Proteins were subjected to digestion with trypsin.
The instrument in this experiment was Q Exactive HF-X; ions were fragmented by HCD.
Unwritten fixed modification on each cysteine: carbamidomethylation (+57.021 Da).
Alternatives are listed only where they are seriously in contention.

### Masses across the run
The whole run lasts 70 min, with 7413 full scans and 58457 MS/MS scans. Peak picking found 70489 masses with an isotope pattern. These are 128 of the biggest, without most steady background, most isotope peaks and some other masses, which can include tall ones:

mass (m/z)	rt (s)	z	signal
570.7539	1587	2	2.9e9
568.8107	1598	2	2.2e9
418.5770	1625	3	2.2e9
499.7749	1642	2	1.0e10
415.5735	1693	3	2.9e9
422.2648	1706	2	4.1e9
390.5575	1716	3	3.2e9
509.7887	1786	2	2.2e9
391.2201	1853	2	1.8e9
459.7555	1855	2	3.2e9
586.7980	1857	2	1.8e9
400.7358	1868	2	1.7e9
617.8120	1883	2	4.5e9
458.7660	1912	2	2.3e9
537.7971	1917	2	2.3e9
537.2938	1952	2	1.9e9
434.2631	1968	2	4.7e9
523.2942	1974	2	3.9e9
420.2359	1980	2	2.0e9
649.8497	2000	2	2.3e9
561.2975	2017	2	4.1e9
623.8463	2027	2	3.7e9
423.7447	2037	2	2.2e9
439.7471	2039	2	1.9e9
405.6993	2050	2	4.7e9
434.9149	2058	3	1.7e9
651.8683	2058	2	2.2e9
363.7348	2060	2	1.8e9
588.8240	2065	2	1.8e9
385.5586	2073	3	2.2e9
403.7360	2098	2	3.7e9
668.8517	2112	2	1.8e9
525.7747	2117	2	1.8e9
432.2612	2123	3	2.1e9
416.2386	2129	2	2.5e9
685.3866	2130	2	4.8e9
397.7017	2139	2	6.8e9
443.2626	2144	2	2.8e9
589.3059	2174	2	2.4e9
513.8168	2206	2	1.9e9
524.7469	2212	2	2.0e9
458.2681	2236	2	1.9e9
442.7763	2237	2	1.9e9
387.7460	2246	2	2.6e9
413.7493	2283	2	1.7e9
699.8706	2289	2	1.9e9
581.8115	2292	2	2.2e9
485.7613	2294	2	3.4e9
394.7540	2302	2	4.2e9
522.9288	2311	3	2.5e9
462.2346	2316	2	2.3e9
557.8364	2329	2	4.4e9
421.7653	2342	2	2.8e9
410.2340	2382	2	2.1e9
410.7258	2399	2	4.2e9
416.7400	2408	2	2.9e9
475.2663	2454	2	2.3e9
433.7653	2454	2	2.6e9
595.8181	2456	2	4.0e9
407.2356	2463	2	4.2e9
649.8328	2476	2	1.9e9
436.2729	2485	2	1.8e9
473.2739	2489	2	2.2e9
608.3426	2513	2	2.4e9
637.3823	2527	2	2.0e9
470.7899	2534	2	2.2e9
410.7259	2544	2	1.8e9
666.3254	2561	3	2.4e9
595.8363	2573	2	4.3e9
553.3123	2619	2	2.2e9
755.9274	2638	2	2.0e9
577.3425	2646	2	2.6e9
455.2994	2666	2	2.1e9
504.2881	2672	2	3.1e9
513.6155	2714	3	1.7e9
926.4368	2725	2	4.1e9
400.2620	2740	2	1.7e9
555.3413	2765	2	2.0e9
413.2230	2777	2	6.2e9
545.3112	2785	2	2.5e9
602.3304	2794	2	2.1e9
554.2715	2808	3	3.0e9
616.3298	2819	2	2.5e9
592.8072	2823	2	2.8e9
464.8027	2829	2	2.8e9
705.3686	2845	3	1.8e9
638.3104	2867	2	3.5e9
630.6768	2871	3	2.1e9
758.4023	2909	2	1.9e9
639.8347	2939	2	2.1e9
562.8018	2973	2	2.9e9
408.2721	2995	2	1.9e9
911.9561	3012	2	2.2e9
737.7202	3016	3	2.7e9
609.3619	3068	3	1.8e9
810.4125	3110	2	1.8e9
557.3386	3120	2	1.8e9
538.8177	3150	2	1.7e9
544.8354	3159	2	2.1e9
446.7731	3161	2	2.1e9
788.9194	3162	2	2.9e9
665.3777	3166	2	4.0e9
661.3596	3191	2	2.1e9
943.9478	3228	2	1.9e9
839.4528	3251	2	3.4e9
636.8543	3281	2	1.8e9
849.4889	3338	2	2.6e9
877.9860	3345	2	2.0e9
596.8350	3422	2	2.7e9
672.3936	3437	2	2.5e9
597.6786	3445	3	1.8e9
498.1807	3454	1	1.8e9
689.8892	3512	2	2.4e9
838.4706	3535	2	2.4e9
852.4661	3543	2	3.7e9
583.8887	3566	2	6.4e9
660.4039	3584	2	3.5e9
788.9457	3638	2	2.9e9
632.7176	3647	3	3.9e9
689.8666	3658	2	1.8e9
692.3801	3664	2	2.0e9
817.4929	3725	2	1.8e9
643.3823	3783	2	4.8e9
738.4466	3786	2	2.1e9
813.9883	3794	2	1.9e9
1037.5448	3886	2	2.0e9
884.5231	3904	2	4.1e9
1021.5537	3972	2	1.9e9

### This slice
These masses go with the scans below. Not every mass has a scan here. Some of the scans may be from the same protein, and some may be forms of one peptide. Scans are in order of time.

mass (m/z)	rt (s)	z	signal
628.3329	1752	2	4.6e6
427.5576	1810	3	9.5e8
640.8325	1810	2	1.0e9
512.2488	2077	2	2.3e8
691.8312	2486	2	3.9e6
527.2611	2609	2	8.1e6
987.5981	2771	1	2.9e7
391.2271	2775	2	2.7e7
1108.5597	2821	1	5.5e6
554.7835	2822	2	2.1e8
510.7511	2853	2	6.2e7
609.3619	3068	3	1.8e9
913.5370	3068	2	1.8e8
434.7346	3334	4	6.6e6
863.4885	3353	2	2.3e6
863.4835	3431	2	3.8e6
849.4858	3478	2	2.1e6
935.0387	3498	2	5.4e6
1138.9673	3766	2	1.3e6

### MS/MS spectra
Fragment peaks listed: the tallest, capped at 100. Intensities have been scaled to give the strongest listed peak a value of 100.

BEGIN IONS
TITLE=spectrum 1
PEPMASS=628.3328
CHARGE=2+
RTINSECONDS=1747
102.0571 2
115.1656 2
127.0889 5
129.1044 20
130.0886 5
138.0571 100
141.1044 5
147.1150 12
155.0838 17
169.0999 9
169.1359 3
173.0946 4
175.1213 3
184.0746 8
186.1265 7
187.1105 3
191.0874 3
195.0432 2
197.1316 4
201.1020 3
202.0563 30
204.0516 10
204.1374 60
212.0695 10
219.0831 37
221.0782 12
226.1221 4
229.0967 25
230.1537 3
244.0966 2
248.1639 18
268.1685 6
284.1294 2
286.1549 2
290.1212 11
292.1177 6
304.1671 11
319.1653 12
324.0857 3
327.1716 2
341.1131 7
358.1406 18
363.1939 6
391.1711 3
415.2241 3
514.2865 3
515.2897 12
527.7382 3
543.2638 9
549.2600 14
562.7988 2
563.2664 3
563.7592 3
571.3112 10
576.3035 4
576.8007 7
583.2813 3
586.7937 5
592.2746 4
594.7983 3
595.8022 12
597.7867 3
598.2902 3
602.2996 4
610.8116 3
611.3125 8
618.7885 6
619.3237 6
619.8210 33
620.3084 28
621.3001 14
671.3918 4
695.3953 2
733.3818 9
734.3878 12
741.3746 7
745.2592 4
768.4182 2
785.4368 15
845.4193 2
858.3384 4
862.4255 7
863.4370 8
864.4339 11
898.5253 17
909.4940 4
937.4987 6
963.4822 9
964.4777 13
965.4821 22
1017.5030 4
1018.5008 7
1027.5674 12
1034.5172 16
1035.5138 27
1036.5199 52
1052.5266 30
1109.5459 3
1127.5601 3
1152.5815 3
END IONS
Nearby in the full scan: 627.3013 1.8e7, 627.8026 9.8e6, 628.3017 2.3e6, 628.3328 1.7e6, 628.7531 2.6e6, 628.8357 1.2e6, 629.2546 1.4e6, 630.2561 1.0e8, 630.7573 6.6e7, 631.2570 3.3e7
Ion assignments:
102.0571  imm(E)
129.1044  y1-H2O
130.0886  y1-NH3
147.1150  y1
186.1265  y2-H2O
187.1105  y2-NH3
204.1374  y2
286.1549  b5-H2O++
319.1653  y3
619.3237  precursor-H2O++
619.8210  precursor-NH3++
909.4940  a8
937.4987  b8
963.4822  y9-NH3
1034.5172  b9-H2O
1052.5266  b9
1109.5459  b10
1127.5601  y10
Hits:
- KM[+15.9949]LAEKGYDGK | 25%

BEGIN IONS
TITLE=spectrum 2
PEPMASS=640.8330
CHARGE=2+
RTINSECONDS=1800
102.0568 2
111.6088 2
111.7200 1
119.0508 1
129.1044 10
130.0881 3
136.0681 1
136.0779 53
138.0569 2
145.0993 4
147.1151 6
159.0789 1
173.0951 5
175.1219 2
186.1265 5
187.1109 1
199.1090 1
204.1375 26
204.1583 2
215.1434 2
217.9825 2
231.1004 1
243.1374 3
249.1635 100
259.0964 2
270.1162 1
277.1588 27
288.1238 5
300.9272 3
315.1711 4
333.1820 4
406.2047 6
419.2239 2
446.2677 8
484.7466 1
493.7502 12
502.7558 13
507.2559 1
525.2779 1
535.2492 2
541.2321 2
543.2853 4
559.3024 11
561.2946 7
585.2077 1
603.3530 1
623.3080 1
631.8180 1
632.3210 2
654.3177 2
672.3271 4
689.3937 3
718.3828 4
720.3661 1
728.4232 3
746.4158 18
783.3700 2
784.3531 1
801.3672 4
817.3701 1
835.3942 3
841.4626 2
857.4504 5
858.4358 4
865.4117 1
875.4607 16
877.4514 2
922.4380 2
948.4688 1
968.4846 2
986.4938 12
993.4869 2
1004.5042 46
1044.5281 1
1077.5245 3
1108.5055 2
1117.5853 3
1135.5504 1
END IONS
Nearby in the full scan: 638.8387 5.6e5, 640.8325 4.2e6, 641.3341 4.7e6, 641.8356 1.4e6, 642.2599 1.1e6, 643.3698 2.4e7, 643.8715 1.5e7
Ion assignments:
102.0568  imm(E)
129.1044  y1-H2O
130.0881  y1-NH3
136.0779  imm(Y)
147.1151  y1
186.1265  y2-H2O
187.1109  y2-NH3
204.1375  y2
215.1434  internal IE-CO
231.1004  internal EE-CO
243.1374  internal IE
249.1635  a2
259.0964  internal EE
277.1588  b2
315.1711  y3-H2O
333.1820  y3
406.2047  b3
446.2677  y4
493.7502  y9-H2O++
502.7558  y9++
507.2559  a4
535.2492  b4
543.2853  y5-H2O
559.3024  y10++
561.2946  y5
632.3210  precursor-NH3++
689.3937  y6
720.3661  b6
746.4158  y7
835.3942  b7
857.4504  y8-H2O
858.4358  y8-NH3
875.4607  y8
986.4938  y9-H2O
1004.5042  y9
1077.5245  b9
1117.5853  y10
Hits:
- YIEEGKDLEGK | 99%

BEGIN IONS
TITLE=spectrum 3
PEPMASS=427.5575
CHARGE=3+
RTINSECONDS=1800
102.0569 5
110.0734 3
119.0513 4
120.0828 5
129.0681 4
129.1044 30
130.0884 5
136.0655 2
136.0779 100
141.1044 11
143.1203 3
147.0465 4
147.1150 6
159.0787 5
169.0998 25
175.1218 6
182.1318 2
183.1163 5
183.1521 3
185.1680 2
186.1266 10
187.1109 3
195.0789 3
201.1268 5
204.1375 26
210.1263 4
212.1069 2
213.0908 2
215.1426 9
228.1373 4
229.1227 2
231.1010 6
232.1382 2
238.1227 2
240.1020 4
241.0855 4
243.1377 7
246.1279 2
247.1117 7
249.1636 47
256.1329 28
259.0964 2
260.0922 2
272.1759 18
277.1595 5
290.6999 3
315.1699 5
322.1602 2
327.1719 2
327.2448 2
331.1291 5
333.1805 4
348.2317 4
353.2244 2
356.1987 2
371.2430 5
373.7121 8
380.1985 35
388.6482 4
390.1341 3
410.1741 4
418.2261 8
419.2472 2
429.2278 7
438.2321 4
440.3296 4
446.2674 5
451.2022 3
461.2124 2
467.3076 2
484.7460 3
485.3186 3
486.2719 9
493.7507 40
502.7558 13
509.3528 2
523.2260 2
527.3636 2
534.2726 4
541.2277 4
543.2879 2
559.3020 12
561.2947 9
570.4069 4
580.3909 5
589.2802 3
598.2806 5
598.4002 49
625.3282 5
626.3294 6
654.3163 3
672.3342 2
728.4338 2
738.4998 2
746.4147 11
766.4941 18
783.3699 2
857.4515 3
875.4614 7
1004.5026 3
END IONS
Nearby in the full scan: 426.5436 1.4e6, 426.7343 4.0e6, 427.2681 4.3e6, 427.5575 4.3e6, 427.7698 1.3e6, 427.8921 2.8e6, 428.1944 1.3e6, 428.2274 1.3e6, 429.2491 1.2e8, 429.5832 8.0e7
Same neutral mass as scan 2, in a different charge state and at about the same time. Shared peaks include scan 2's y3, y4, y5, y7, y8, y9, y9++ and y10++.
Ion assignments:
102.0569  imm(E)
129.1044  y1-H2O
130.0884  y1-NH3
136.0779  imm(Y)
147.1150  y1
186.1266  y2-H2O
187.1109  y2-NH3
204.1375  y2
249.1636  a2
277.1595  b2
315.1699  y3-H2O
333.1805  y3
373.7121  y7++
429.2278  y8-H2O++
438.2321  y8++
446.2674  y4
493.7507  y9-H2O++
502.7558  y9++
543.2879  y5-H2O
559.3020  y10++
561.2947  y5
746.4147  y7
857.4515  y8-H2O
875.4614  y8
1004.5026  y9
Hits:
- YIEEGKDLEGK | 99%

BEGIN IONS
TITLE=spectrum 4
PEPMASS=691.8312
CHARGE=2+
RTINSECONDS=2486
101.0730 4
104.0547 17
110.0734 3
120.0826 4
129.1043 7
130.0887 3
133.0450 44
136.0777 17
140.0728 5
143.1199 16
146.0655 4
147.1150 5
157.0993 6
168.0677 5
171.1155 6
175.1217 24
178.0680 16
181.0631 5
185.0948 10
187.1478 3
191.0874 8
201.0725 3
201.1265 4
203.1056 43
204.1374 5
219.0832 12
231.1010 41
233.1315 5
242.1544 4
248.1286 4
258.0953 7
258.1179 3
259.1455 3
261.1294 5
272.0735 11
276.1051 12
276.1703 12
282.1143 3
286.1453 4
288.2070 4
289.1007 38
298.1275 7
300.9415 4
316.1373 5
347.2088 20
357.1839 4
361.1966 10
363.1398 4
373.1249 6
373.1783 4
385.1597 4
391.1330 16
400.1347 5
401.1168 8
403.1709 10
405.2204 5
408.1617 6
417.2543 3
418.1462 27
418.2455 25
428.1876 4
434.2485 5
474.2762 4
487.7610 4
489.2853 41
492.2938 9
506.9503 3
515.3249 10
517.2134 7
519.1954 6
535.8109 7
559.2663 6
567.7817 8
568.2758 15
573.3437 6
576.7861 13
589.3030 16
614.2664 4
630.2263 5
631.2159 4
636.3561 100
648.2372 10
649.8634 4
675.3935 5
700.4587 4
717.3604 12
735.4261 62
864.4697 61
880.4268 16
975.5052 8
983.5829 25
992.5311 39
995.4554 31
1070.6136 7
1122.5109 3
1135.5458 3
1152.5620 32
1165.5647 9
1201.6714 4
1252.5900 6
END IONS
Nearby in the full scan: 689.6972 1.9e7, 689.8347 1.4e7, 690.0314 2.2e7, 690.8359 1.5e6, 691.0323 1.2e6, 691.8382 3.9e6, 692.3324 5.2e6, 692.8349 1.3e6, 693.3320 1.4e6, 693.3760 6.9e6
Ion assignments:
101.0730  imm(Q)
120.0826  imm(F)
133.0450  imm(C(cam))
175.1217  y1
203.1056  a2
231.1010  b2
259.1455  y2-NH3
276.1703  y2
289.1007  internal CQ
347.2088  y3
357.1839  internal QEV
363.1398  a3
373.1249  b3-H2O
391.1330  b3
400.1347  internal ECQ-H2O
418.1462  internal ECQ
418.2455  y4
487.7610  y9-H2O++
489.2853  y5
517.2134  internal CQEV
519.1954  b4
567.7817  y10-H2O++
568.2758  y10-NH3++
576.7861  y10++
630.2263  b5-H2O
631.2159  b5-NH3
636.3561  y6
648.2372  b5
735.4261  y7
864.4697  y8
975.5052  y9-NH3
992.5311  y9
1135.5458  y10-NH3
1152.5620  y10
Hits:
- TECQEVFAAATR | 99%

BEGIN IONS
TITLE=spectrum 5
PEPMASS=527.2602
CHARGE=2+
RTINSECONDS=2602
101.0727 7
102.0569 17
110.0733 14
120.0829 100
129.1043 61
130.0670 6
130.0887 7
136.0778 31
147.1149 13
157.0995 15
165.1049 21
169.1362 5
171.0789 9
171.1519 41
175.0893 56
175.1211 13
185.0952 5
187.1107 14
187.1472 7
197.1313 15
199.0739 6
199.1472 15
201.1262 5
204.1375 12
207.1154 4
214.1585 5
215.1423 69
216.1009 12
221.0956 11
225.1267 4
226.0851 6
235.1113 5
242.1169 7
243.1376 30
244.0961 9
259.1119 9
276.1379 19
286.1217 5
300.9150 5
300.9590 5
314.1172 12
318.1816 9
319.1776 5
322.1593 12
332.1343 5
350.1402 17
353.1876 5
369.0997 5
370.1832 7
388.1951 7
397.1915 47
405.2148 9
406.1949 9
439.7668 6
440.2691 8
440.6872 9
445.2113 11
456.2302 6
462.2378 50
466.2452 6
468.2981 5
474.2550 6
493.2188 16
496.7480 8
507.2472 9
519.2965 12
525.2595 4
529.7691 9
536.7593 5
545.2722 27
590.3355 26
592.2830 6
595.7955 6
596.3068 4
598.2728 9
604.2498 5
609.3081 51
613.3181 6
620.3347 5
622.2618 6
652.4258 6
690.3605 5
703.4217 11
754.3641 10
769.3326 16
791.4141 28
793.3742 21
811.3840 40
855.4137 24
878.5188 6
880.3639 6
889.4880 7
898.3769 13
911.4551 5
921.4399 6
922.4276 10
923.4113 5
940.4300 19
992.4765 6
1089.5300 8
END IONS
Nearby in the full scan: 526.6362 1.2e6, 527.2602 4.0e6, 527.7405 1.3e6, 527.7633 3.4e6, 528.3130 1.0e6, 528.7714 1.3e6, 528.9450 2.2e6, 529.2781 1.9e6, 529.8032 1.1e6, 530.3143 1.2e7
Ion assignments:
102.0569  imm(E)
120.0829  imm(F)
129.1043  y1-H2O
130.0887  y1-NH3
147.1149  y1
187.1107  y2-NH3
204.1375  y2
215.1423  a2
225.1267  b2-H2O
243.1376  b2
318.1816  y3
397.1915  y7-H2O++
405.2148  y4
406.1949  y7++
445.2113  b3
462.2378  y5
592.2830  b4
609.3081  y6
793.3742  y7-H2O
811.3840  y7
923.4113  y8-NH3
940.4300  y8
Hits:
- IEW[+15.9949]FGSNGK | 90%

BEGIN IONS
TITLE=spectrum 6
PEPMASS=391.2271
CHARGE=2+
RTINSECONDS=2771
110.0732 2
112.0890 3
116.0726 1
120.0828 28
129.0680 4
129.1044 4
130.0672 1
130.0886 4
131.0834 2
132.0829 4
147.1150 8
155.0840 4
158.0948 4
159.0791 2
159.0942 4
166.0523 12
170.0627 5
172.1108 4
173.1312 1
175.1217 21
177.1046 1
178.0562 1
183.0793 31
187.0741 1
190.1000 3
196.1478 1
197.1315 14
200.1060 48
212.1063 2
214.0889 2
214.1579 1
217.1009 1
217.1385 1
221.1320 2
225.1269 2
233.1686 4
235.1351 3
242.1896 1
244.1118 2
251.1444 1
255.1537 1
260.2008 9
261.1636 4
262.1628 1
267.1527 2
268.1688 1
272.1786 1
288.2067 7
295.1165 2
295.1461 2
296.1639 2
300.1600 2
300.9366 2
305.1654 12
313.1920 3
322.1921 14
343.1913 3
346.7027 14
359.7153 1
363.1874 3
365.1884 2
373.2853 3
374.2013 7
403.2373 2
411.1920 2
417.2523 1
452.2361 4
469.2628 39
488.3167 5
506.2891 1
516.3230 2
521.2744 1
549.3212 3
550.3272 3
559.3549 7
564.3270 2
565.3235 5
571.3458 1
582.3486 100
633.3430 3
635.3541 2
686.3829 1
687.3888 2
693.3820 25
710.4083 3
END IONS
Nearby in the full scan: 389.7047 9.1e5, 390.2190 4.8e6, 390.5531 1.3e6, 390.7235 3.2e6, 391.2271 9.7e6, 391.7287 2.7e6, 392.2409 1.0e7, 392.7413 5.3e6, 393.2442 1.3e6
Ion assignments: no assignments
Hits: none found

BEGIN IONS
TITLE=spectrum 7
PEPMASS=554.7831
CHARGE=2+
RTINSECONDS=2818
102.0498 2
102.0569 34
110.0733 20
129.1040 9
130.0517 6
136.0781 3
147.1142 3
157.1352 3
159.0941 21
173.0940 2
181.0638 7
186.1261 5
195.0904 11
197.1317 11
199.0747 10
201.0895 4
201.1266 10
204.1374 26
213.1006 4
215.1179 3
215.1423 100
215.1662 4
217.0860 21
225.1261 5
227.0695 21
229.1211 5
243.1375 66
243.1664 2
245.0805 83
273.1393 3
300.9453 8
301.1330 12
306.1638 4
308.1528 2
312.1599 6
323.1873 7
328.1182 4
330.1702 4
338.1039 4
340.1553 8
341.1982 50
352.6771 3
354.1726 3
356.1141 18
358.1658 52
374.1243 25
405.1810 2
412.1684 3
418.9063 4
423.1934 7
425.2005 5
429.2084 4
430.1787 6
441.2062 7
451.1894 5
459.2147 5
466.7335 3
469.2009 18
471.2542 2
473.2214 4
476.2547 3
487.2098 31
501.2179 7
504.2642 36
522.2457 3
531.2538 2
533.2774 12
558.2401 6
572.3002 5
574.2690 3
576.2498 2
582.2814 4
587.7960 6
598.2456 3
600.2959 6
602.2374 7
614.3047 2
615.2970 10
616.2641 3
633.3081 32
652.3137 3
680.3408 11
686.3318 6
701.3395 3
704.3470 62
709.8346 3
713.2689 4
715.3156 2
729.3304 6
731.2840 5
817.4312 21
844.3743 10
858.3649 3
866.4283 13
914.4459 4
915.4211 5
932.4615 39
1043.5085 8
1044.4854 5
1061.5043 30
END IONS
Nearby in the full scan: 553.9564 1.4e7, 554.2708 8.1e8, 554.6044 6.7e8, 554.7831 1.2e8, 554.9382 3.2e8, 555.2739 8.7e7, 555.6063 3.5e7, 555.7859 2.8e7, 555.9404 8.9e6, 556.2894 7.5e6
Ion assignments:
102.0569  imm(E)
159.0941  imm(W)
201.1266  y2-NH3
215.1423  a2
225.1261  b2-H2O
243.1375  b2
425.2005  y8-NH3++
476.2547  y5
533.2774  y6
615.2970  b5-H2O
633.3081  b5
680.3408  y7
866.4283  y8
Hits:
- IEWFGSNGKA | 90%
Likely co-fragmented peptide: IEDELEDLAEYHGK [z=3] - y1 147.1142, y2 204.1374, y3 341.1982, b3 358.1658, b4 487.2098, y4 504.2642, b5 600.2959, y6 704.3470, y7 817.4312, b7 844.3743, y8 932.4615, y9 1061.5043

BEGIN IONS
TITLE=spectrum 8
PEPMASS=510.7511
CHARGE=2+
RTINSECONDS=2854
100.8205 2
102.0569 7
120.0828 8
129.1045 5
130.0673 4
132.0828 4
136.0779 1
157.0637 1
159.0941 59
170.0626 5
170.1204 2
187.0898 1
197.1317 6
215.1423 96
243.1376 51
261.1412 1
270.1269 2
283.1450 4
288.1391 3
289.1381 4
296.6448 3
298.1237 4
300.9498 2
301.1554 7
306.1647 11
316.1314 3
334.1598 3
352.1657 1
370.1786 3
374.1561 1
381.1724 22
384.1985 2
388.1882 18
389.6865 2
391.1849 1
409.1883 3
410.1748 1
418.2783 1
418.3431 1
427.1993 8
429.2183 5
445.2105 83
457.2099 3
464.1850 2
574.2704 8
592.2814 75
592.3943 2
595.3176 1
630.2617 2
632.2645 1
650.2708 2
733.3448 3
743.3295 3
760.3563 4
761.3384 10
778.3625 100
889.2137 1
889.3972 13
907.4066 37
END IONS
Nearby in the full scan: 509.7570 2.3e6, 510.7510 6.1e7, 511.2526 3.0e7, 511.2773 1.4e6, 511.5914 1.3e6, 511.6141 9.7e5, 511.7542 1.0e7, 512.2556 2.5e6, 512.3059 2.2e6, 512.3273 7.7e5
Relative to scan 5, this peptide measures about 33.02 Da lighter. The peaks in common include scan 5's b2. Moved by the same mass, divided by the ion's charge: scan 5's y7 to 778.3625, y7++ to 389.6865, y8 to 907.4066.
Ion assignments:
102.0569  imm(E)
120.0828  imm(F)
129.1045  y1-H2O
159.0941  imm(W)
215.1423  a2
243.1376  b2
283.1450  y3-H2O
288.1391  internal EW-CO
296.6448  y6++
298.1237  internal EW-H2O
301.1554  y3
306.1647  internal WF-CO
316.1314  internal EW
334.1598  internal WF
370.1786  y4-H2O
381.1724  y7-NH3++
388.1882  y4
389.6865  y7++
391.1849  internal WFG
427.1993  y5-H2O
429.2183  b3
445.2105  y5
574.2704  y6-H2O
592.2814  y6
760.3563  y7-H2O
761.3384  y7-NH3
778.3625  y7
889.3972  y8-H2O
907.4066  y8
Hits:
- IEWFGSN[-17.0265]GK | 75%

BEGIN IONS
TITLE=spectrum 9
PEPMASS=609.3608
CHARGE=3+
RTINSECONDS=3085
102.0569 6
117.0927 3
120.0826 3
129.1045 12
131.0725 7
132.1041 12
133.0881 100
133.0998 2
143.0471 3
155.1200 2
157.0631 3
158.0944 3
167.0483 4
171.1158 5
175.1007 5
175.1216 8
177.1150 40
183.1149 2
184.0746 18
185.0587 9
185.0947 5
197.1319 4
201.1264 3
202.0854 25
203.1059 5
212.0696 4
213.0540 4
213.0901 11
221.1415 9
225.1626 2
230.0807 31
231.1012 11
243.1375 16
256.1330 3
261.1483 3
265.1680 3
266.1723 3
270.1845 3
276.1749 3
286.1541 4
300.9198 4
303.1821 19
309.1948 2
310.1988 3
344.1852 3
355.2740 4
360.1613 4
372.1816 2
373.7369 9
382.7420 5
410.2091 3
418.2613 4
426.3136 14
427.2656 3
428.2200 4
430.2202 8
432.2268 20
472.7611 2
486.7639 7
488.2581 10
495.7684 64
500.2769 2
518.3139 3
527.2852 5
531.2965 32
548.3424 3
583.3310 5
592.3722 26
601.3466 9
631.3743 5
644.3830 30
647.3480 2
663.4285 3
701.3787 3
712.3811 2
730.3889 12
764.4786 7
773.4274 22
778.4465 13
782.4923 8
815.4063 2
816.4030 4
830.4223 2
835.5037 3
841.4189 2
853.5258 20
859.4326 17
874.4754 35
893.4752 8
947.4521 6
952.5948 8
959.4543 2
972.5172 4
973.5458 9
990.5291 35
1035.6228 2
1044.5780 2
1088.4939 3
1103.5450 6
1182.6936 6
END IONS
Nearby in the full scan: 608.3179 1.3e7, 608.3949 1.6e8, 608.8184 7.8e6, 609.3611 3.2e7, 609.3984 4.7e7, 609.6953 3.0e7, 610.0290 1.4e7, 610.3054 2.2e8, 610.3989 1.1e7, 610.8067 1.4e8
Ion assignments:
102.0569  imm(E)
158.0944  y1-NH3
175.1216  y1
225.1626  b2-NH3
256.1330  internal PGT
286.1541  y2-NH3
303.1821  y2
344.1852  internal TEL
355.2740  b3
382.7420  b8-H2O++
418.2613  b9-H2O++
426.3136  b4
427.2656  b9++
428.2200  internal PGTTA
432.2268  y3
531.2965  y4
583.3310  b12-NH3++
644.3830  y5
663.4285  b7-H2O
764.4786  b8-H2O
773.4274  y6
782.4923  b8
853.5258  b9
874.4754  y7
952.5948  b10
973.5458  y8
1044.5780  y9
1182.6936  b12
Hits:
- KLLAPGTTAVTELVEQR | 99%
Likely co-fragmented peptide: NDPDFKLEEI [z=2] - y1 132.1041, b2 230.0807, y2 261.1483, y5 631.3743, y6 778.4465, b7 830.4223, y7 893.4752, y8 990.5291

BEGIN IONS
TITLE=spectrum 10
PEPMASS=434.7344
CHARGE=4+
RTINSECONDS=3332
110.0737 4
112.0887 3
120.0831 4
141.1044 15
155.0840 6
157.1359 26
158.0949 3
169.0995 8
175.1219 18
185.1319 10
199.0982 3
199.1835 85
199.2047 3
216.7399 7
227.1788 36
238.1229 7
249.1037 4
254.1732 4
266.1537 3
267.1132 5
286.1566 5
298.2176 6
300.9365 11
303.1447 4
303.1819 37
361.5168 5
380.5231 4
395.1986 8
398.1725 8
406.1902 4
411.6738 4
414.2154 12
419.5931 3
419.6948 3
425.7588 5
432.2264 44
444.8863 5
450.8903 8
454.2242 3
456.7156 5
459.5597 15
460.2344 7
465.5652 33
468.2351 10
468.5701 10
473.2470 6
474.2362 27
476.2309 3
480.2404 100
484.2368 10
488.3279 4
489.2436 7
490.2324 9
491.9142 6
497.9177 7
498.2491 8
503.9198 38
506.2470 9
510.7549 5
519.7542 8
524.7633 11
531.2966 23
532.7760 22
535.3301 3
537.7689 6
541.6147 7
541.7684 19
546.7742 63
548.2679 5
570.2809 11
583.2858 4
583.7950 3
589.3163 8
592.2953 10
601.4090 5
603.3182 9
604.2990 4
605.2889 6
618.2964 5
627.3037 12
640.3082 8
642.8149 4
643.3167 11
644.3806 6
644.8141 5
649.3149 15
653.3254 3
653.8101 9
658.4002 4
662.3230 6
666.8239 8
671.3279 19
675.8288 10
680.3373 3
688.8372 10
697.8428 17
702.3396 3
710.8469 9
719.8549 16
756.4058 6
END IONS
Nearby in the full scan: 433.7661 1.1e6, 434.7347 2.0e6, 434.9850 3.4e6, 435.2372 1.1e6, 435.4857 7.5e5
Against scan 9, the neutral mass is about 90.15 Da lighter. Shared peaks include scan 9's y1, y2, y3, y4 and y5.
Ion assignments:
112.0887  imm(R-NH3)
158.0949  y1-NH3
175.1219  y1
199.1835  a2
227.1788  b2
266.1537  y4++
286.1566  y2-NH3
298.2176  b3
303.1819  y2
406.1902  y6++
414.2154  y3-H2O
432.2264  y3
456.7156  y7++
506.2470  y8++
531.2966  y4
535.3301  b6-H2O
541.7684  y9++
583.2858  y10-H2O++
592.2953  y10++
642.8149  y11++
644.3806  y5
662.3230  y12-H2O++
671.3279  y12++
710.8469  y13-H2O++
719.8549  y13++
Hits:
- LLAPGTTAVTELVEQR, carrying a calcium ion in place of two protons (+37.947 Da) at an undetermined site | 90%

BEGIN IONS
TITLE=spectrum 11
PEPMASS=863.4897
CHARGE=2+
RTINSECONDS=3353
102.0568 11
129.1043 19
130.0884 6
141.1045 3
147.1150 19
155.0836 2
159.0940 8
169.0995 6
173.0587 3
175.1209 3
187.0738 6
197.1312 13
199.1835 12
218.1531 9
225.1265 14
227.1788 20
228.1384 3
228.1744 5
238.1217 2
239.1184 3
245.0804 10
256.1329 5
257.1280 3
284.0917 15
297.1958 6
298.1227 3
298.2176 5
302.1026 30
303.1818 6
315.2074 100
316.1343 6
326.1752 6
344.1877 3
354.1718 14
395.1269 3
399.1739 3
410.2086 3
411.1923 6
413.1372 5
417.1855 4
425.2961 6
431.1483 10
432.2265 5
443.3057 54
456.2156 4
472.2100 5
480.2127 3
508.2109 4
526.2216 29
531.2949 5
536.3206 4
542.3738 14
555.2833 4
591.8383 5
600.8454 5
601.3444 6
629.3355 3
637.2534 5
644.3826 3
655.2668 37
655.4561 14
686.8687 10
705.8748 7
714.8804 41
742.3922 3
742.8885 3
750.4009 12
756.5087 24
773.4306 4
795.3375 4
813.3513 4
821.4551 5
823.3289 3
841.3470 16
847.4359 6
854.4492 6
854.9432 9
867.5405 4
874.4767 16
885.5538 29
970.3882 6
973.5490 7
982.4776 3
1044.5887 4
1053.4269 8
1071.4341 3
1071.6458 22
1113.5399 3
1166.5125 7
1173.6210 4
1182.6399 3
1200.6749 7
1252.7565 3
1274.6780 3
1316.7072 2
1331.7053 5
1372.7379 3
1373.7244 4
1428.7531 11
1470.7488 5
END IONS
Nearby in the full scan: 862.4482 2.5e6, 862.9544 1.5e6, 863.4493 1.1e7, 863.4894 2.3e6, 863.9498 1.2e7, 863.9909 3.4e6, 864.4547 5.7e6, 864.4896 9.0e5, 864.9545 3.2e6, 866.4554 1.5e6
Relative to scan 10, the neutral mass is about 9.94 Da lighter. Recurring here: scan 10's b2, b3, y1, y2, y3, y4 and y5. Shifted by that mass, divided by the ion's charge: scan 10's y13++ to 714.8804.
Ion assignments:
102.0568  imm(E)
175.1209  y1
199.1835  a2
227.1788  b2
298.2176  b3
303.1818  y2
432.2265  y3
531.2949  y4
629.3355  y11-NH3++
644.3826  y5
705.8748  y13-H2O++
714.8804  y13++
750.4009  y14++
773.4306  y6
874.4767  y7
973.5490  y8
1044.5887  y9
1173.6210  y10
1274.6780  y11
1331.7053  y12
1428.7531  y13
Hits:
- LLAPGTT[+27.9949]AVTELVEQR | 80%
- LLAPGT[+27.9949]TAVTELVEQR | 5%
Localization is not certain.

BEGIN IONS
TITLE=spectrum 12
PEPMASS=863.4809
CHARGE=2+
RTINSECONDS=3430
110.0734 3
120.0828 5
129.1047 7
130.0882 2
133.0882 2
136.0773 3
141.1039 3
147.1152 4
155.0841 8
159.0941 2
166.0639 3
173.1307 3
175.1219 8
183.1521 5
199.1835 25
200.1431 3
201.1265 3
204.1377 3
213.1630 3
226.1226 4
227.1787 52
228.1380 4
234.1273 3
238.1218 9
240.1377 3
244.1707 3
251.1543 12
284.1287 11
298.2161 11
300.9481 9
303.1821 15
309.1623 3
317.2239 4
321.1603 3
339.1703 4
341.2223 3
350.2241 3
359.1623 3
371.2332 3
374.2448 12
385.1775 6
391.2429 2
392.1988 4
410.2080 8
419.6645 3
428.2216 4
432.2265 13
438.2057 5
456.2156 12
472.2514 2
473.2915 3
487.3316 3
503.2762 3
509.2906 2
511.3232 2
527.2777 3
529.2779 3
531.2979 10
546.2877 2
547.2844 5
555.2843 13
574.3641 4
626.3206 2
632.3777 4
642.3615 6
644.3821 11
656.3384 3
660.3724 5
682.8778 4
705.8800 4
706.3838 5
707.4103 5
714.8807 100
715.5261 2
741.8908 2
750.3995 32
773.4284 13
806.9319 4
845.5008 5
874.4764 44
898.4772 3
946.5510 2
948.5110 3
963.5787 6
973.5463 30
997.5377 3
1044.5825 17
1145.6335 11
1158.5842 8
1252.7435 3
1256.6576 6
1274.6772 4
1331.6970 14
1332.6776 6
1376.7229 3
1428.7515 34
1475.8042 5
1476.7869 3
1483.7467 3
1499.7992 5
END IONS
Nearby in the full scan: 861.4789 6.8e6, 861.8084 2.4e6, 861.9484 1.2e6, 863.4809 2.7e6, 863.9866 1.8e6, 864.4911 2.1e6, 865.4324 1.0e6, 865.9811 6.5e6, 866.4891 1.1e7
Compared with scan 10, the neutral mass is about 9.96 Da lighter. Shared peaks include scan 10's b2, b3, y1, y2, y3, y4 and y5. Shifted by that mass, divided by the ion's charge: that scan's y13++ to 714.8807.
Ion assignments:
155.0841  internal PG
173.1307  internal VT-CO
175.1219  y1
199.1835  a2
201.1265  internal VT
213.1630  internal LV
226.1226  internal APG
227.1787  b2
284.1287  internal PGT[+27.9949]
298.2161  b3
303.1821  y2
359.1623  internal GT[+27.9949]TA
385.1775  internal PGT[+27.9949]T
432.2265  y3
456.2156  internal PGT[+27.9949]TA
531.2979  y4
555.2843  internal PGT[+27.9949]TAV
644.3821  y5
705.8800  y13-H2O++
706.3838  y13-H2O++ iso1
714.8807  y13++
741.8908  y14-NH3++
750.3995  y14++
773.4284  y6
874.4764  y7
973.5463  y8
1044.5825  y9
1145.6335  y10
1256.6576  y11-H2O
1274.6772  y11
1331.6970  y12
1428.7515  y13
1499.7992  y14
Hits:
- LLAPGT[+27.9949]TAVTELVEQR | 90%

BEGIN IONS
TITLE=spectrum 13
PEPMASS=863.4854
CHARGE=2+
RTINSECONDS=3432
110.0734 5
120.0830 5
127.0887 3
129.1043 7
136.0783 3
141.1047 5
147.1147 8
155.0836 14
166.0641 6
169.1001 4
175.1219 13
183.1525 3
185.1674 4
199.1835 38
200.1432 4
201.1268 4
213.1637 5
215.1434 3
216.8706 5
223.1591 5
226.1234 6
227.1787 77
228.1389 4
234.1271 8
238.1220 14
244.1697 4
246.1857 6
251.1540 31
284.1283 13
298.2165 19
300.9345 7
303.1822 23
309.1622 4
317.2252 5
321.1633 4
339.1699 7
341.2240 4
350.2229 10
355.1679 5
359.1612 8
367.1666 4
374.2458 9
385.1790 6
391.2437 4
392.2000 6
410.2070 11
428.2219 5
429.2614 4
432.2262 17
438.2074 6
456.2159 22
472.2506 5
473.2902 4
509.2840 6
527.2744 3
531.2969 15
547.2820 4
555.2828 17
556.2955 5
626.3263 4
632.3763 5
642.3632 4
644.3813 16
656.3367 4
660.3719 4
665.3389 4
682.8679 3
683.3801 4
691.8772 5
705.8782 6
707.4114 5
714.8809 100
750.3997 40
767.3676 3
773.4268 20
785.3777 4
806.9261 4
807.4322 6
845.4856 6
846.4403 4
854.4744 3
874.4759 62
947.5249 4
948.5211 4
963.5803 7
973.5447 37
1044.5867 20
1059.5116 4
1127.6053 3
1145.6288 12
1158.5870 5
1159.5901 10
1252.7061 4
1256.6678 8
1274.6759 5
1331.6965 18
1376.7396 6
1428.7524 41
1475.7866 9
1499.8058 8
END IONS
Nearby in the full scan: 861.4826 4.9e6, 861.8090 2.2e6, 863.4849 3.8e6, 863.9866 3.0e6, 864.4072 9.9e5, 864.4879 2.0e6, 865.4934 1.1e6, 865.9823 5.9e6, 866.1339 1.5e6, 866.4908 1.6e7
Same precursor as scan 12 and at about the same time. The peaks in common include scan 12's y8, y9, y10, y11, y12, y13, y13++ and y14++.
Ion assignments:
127.0887  internal PG-CO
141.1047  internal AP-CO
155.0836  internal PG
169.1001  internal AP
175.1219  y1
185.1674  internal LV-CO
199.1835  a2
201.1268  internal VT
213.1637  internal LV
226.1234  internal APG
227.1787  b2
284.1283  internal PGT[+27.9949]
298.2165  b3
303.1822  y2
355.1679  internal APGT[+27.9949]
359.1612  internal GT[+27.9949]TA
385.1790  internal PGT[+27.9949]T
432.2262  y3
456.2159  internal PGT[+27.9949]TA
531.2969  y4
555.2828  internal PGT[+27.9949]TAV
644.3813  y5
705.8782  y13-H2O++
714.8809  y13++
750.3997  y14++
773.4268  y6
854.4744  precursor-H2O++
874.4759  y7
973.5447  y8
1044.5867  y9
1145.6288  y10
1256.6678  y11-H2O
1274.6759  y11
1331.6965  y12
1428.7524  y13
Hits:
- LLAPGT[+27.9949]TAVTELVEQR | 90%

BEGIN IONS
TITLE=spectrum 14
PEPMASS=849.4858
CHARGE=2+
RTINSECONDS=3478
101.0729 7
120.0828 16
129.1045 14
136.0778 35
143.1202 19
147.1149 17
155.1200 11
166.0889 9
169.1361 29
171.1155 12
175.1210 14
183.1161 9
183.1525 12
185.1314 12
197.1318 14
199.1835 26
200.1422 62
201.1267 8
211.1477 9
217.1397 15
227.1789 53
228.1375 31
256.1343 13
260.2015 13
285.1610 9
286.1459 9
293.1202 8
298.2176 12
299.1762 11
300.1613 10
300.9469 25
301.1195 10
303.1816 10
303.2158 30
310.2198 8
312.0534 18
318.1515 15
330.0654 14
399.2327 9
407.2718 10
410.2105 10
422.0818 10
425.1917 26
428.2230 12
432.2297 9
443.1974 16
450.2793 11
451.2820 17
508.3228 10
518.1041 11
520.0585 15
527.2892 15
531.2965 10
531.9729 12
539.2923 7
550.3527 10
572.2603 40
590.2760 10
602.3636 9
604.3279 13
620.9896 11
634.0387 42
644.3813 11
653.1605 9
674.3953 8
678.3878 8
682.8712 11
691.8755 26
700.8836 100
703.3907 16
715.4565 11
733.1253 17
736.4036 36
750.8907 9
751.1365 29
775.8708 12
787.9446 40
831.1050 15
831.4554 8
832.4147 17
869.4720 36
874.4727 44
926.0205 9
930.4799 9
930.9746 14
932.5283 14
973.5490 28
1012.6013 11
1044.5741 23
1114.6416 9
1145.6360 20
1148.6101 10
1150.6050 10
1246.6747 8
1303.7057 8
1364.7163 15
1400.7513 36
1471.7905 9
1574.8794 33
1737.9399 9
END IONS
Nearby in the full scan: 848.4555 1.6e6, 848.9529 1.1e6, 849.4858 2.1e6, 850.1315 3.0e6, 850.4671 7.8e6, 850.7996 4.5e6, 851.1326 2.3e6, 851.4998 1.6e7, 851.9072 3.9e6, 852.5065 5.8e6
Compared with scan 12, the neutral mass is about 27.99 Da lighter. Shared peaks include that scan's y2, y3, y4, y5, y7, y8, y9 and y10. Moved by the same mass, divided by the ion's charge: scan 12's y11 to 1246.6747, y12 to 1303.7057, y13 to 1400.7513, y13++ to 700.8836, y14 to 1471.7905.
Ion assignments:
101.0729  imm(Q)
175.1210  y1
199.1835  a2
227.1789  b2
256.1343  internal PGT
298.2176  b3
303.1816  y2
428.2230  internal PGTTA
432.2297  y3
527.2892  internal PGTTAV
531.2965  y4
644.3813  y5
691.8755  y13-H2O++
700.8836  y13++
736.4036  y14++
874.4727  y7
973.5490  y8
1044.5741  y9
1145.6360  y10
1246.6747  y11
1303.7057  y12
1400.7513  y13
1471.7905  y14
Hits:
- LLAPGTTAVTELVEQR | 99%
Likely co-fragmented peptide: NIADNAVIYPISYDNAVLALDKR [z=3] - b2 228.1375, b3 299.1762, y2 303.2158, y6 715.4565, y10 1114.6416, y14 1574.8794, y15 1737.9399

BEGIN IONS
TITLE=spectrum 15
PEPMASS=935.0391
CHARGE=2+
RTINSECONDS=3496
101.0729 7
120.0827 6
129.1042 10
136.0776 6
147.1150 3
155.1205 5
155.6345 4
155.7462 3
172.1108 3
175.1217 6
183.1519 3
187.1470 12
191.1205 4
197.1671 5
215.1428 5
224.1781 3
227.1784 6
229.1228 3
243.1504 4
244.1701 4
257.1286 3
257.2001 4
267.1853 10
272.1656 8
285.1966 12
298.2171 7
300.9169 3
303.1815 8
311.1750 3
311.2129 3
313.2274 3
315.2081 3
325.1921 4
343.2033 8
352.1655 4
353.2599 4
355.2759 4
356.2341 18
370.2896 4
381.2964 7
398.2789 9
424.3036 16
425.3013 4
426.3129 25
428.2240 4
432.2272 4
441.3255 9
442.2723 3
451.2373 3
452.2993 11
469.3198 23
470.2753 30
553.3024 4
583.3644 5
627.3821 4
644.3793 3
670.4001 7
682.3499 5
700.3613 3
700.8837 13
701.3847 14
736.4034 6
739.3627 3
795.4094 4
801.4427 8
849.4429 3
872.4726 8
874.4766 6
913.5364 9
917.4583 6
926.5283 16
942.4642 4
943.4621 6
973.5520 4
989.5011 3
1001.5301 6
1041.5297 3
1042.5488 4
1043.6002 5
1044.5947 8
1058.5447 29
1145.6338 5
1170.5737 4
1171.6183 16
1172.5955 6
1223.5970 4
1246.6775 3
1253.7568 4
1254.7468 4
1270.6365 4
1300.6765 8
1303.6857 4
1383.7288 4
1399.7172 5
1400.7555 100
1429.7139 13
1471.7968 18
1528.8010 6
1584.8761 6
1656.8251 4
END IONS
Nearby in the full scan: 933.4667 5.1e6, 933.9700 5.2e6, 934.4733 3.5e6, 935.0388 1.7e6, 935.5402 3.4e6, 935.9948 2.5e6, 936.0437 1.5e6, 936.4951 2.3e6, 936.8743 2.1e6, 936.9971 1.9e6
Against scan 9, the neutral mass is about 43.00 Da heavier. Shared peaks include scan 9's y1, y2, y3, y5, y7, y8 and y9. Moved by the same mass: that scan's b3 to 398.2789, b4 to 469.3198.
Ion assignments:
101.0729  imm(Q)
172.1108  b1
175.1217  y1
257.2001  a2
267.1853  b2-H2O
272.1656  internal TAV
285.1966  b2
298.2171  internal LLA
303.1815  y2
370.2896  a3
398.2789  b3
432.2272  y3
441.3255  a4
452.2993  b4-NH3
469.3198  b4
644.3793  y5
700.8837  y13++
701.3847  y13++ iso1
736.4034  y14++
874.4766  y7
926.5283  precursor-NH3++
973.5520  y8
1044.5947  y9
1145.6338  y10
1246.6775  y11
1383.7288  y13-NH3
1400.7555  y13
1471.7968  y14
1584.8761  y15
Hits:
- [+43.0058]-KLLAPGTTAVTELVEQR | 65%
- K[+43.0058]LLAPGTTAVTELVEQR | 20%
Localization is not certain.

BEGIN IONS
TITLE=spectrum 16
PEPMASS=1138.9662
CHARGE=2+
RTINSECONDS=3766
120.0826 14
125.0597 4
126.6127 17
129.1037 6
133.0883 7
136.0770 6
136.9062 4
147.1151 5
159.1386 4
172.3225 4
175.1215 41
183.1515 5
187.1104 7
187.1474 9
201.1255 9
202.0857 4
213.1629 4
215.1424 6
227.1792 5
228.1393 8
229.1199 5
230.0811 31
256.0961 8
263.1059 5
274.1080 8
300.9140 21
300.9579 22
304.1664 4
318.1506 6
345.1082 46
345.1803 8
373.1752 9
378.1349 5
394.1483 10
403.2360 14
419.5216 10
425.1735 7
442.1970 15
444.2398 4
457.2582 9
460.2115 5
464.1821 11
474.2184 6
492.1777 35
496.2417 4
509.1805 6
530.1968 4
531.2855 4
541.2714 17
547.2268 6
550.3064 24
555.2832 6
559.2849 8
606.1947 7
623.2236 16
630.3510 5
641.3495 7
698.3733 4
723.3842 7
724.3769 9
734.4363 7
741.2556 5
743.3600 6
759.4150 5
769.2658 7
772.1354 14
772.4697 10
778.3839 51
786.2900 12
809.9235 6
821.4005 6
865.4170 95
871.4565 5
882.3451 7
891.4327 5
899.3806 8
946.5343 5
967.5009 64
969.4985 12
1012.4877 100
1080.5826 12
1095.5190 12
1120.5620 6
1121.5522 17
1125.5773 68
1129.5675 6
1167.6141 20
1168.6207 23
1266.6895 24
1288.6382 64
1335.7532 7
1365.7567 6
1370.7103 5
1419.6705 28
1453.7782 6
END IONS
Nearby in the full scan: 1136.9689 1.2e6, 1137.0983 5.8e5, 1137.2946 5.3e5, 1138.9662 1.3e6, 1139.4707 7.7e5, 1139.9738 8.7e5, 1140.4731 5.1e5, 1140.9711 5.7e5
Ion assignments: no assignments
Hits: unassigned

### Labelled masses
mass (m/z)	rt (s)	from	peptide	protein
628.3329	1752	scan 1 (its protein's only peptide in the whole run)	KM[+15.9949]LAEKGYDGK (only a guess)	ugpC, if the peptide is right (rests on one peptide)
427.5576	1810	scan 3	YIEEGKDLEGK	fba
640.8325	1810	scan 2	YIEEGKDLEGK	fba
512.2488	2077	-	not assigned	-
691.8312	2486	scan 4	TECQEVFAAATR	fba
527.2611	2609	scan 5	IEW[+15.9949]FGSNGK	fba
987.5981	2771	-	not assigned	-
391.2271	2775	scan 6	not assigned	-
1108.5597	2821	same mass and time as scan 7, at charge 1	IEWFGSNGKA	fba
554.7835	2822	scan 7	IEWFGSNGKA	fba
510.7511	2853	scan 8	IEWFGSN[-17.0265]GK (uncertain)	fba, if the peptide is right
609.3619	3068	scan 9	KLLAPGTTAVTELVEQR	fba
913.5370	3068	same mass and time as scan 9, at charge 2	KLLAPGTTAVTELVEQR	fba
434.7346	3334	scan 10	LLAPGTTAVTELVEQR with a calcium ion in place of two protons (+37.947 Da); the site is not settled	fba
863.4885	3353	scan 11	LLAPGTT[+27.9949]AVTELVEQR (site uncertain)	fba
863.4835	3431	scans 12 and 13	LLAPGT[+27.9949]TAVTELVEQR	fba
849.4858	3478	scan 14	LLAPGTTAVTELVEQR	fba
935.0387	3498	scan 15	[+43.0058]-KLLAPGTTAVTELVEQR (site uncertain)	fba
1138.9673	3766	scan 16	not assigned	-

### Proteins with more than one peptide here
- Scans 2, 3, 4, 5, 7, 9, 10, 11, 12, 13, 14 and 15: 6 peptides of Fructose-1,6-bisphosphate aldolase, class II (fba, A0A1D2LKQ5). These scans cover residues 233-244, 246-256 and 262-288 of its 288 residues. Scan 8 may belong here too.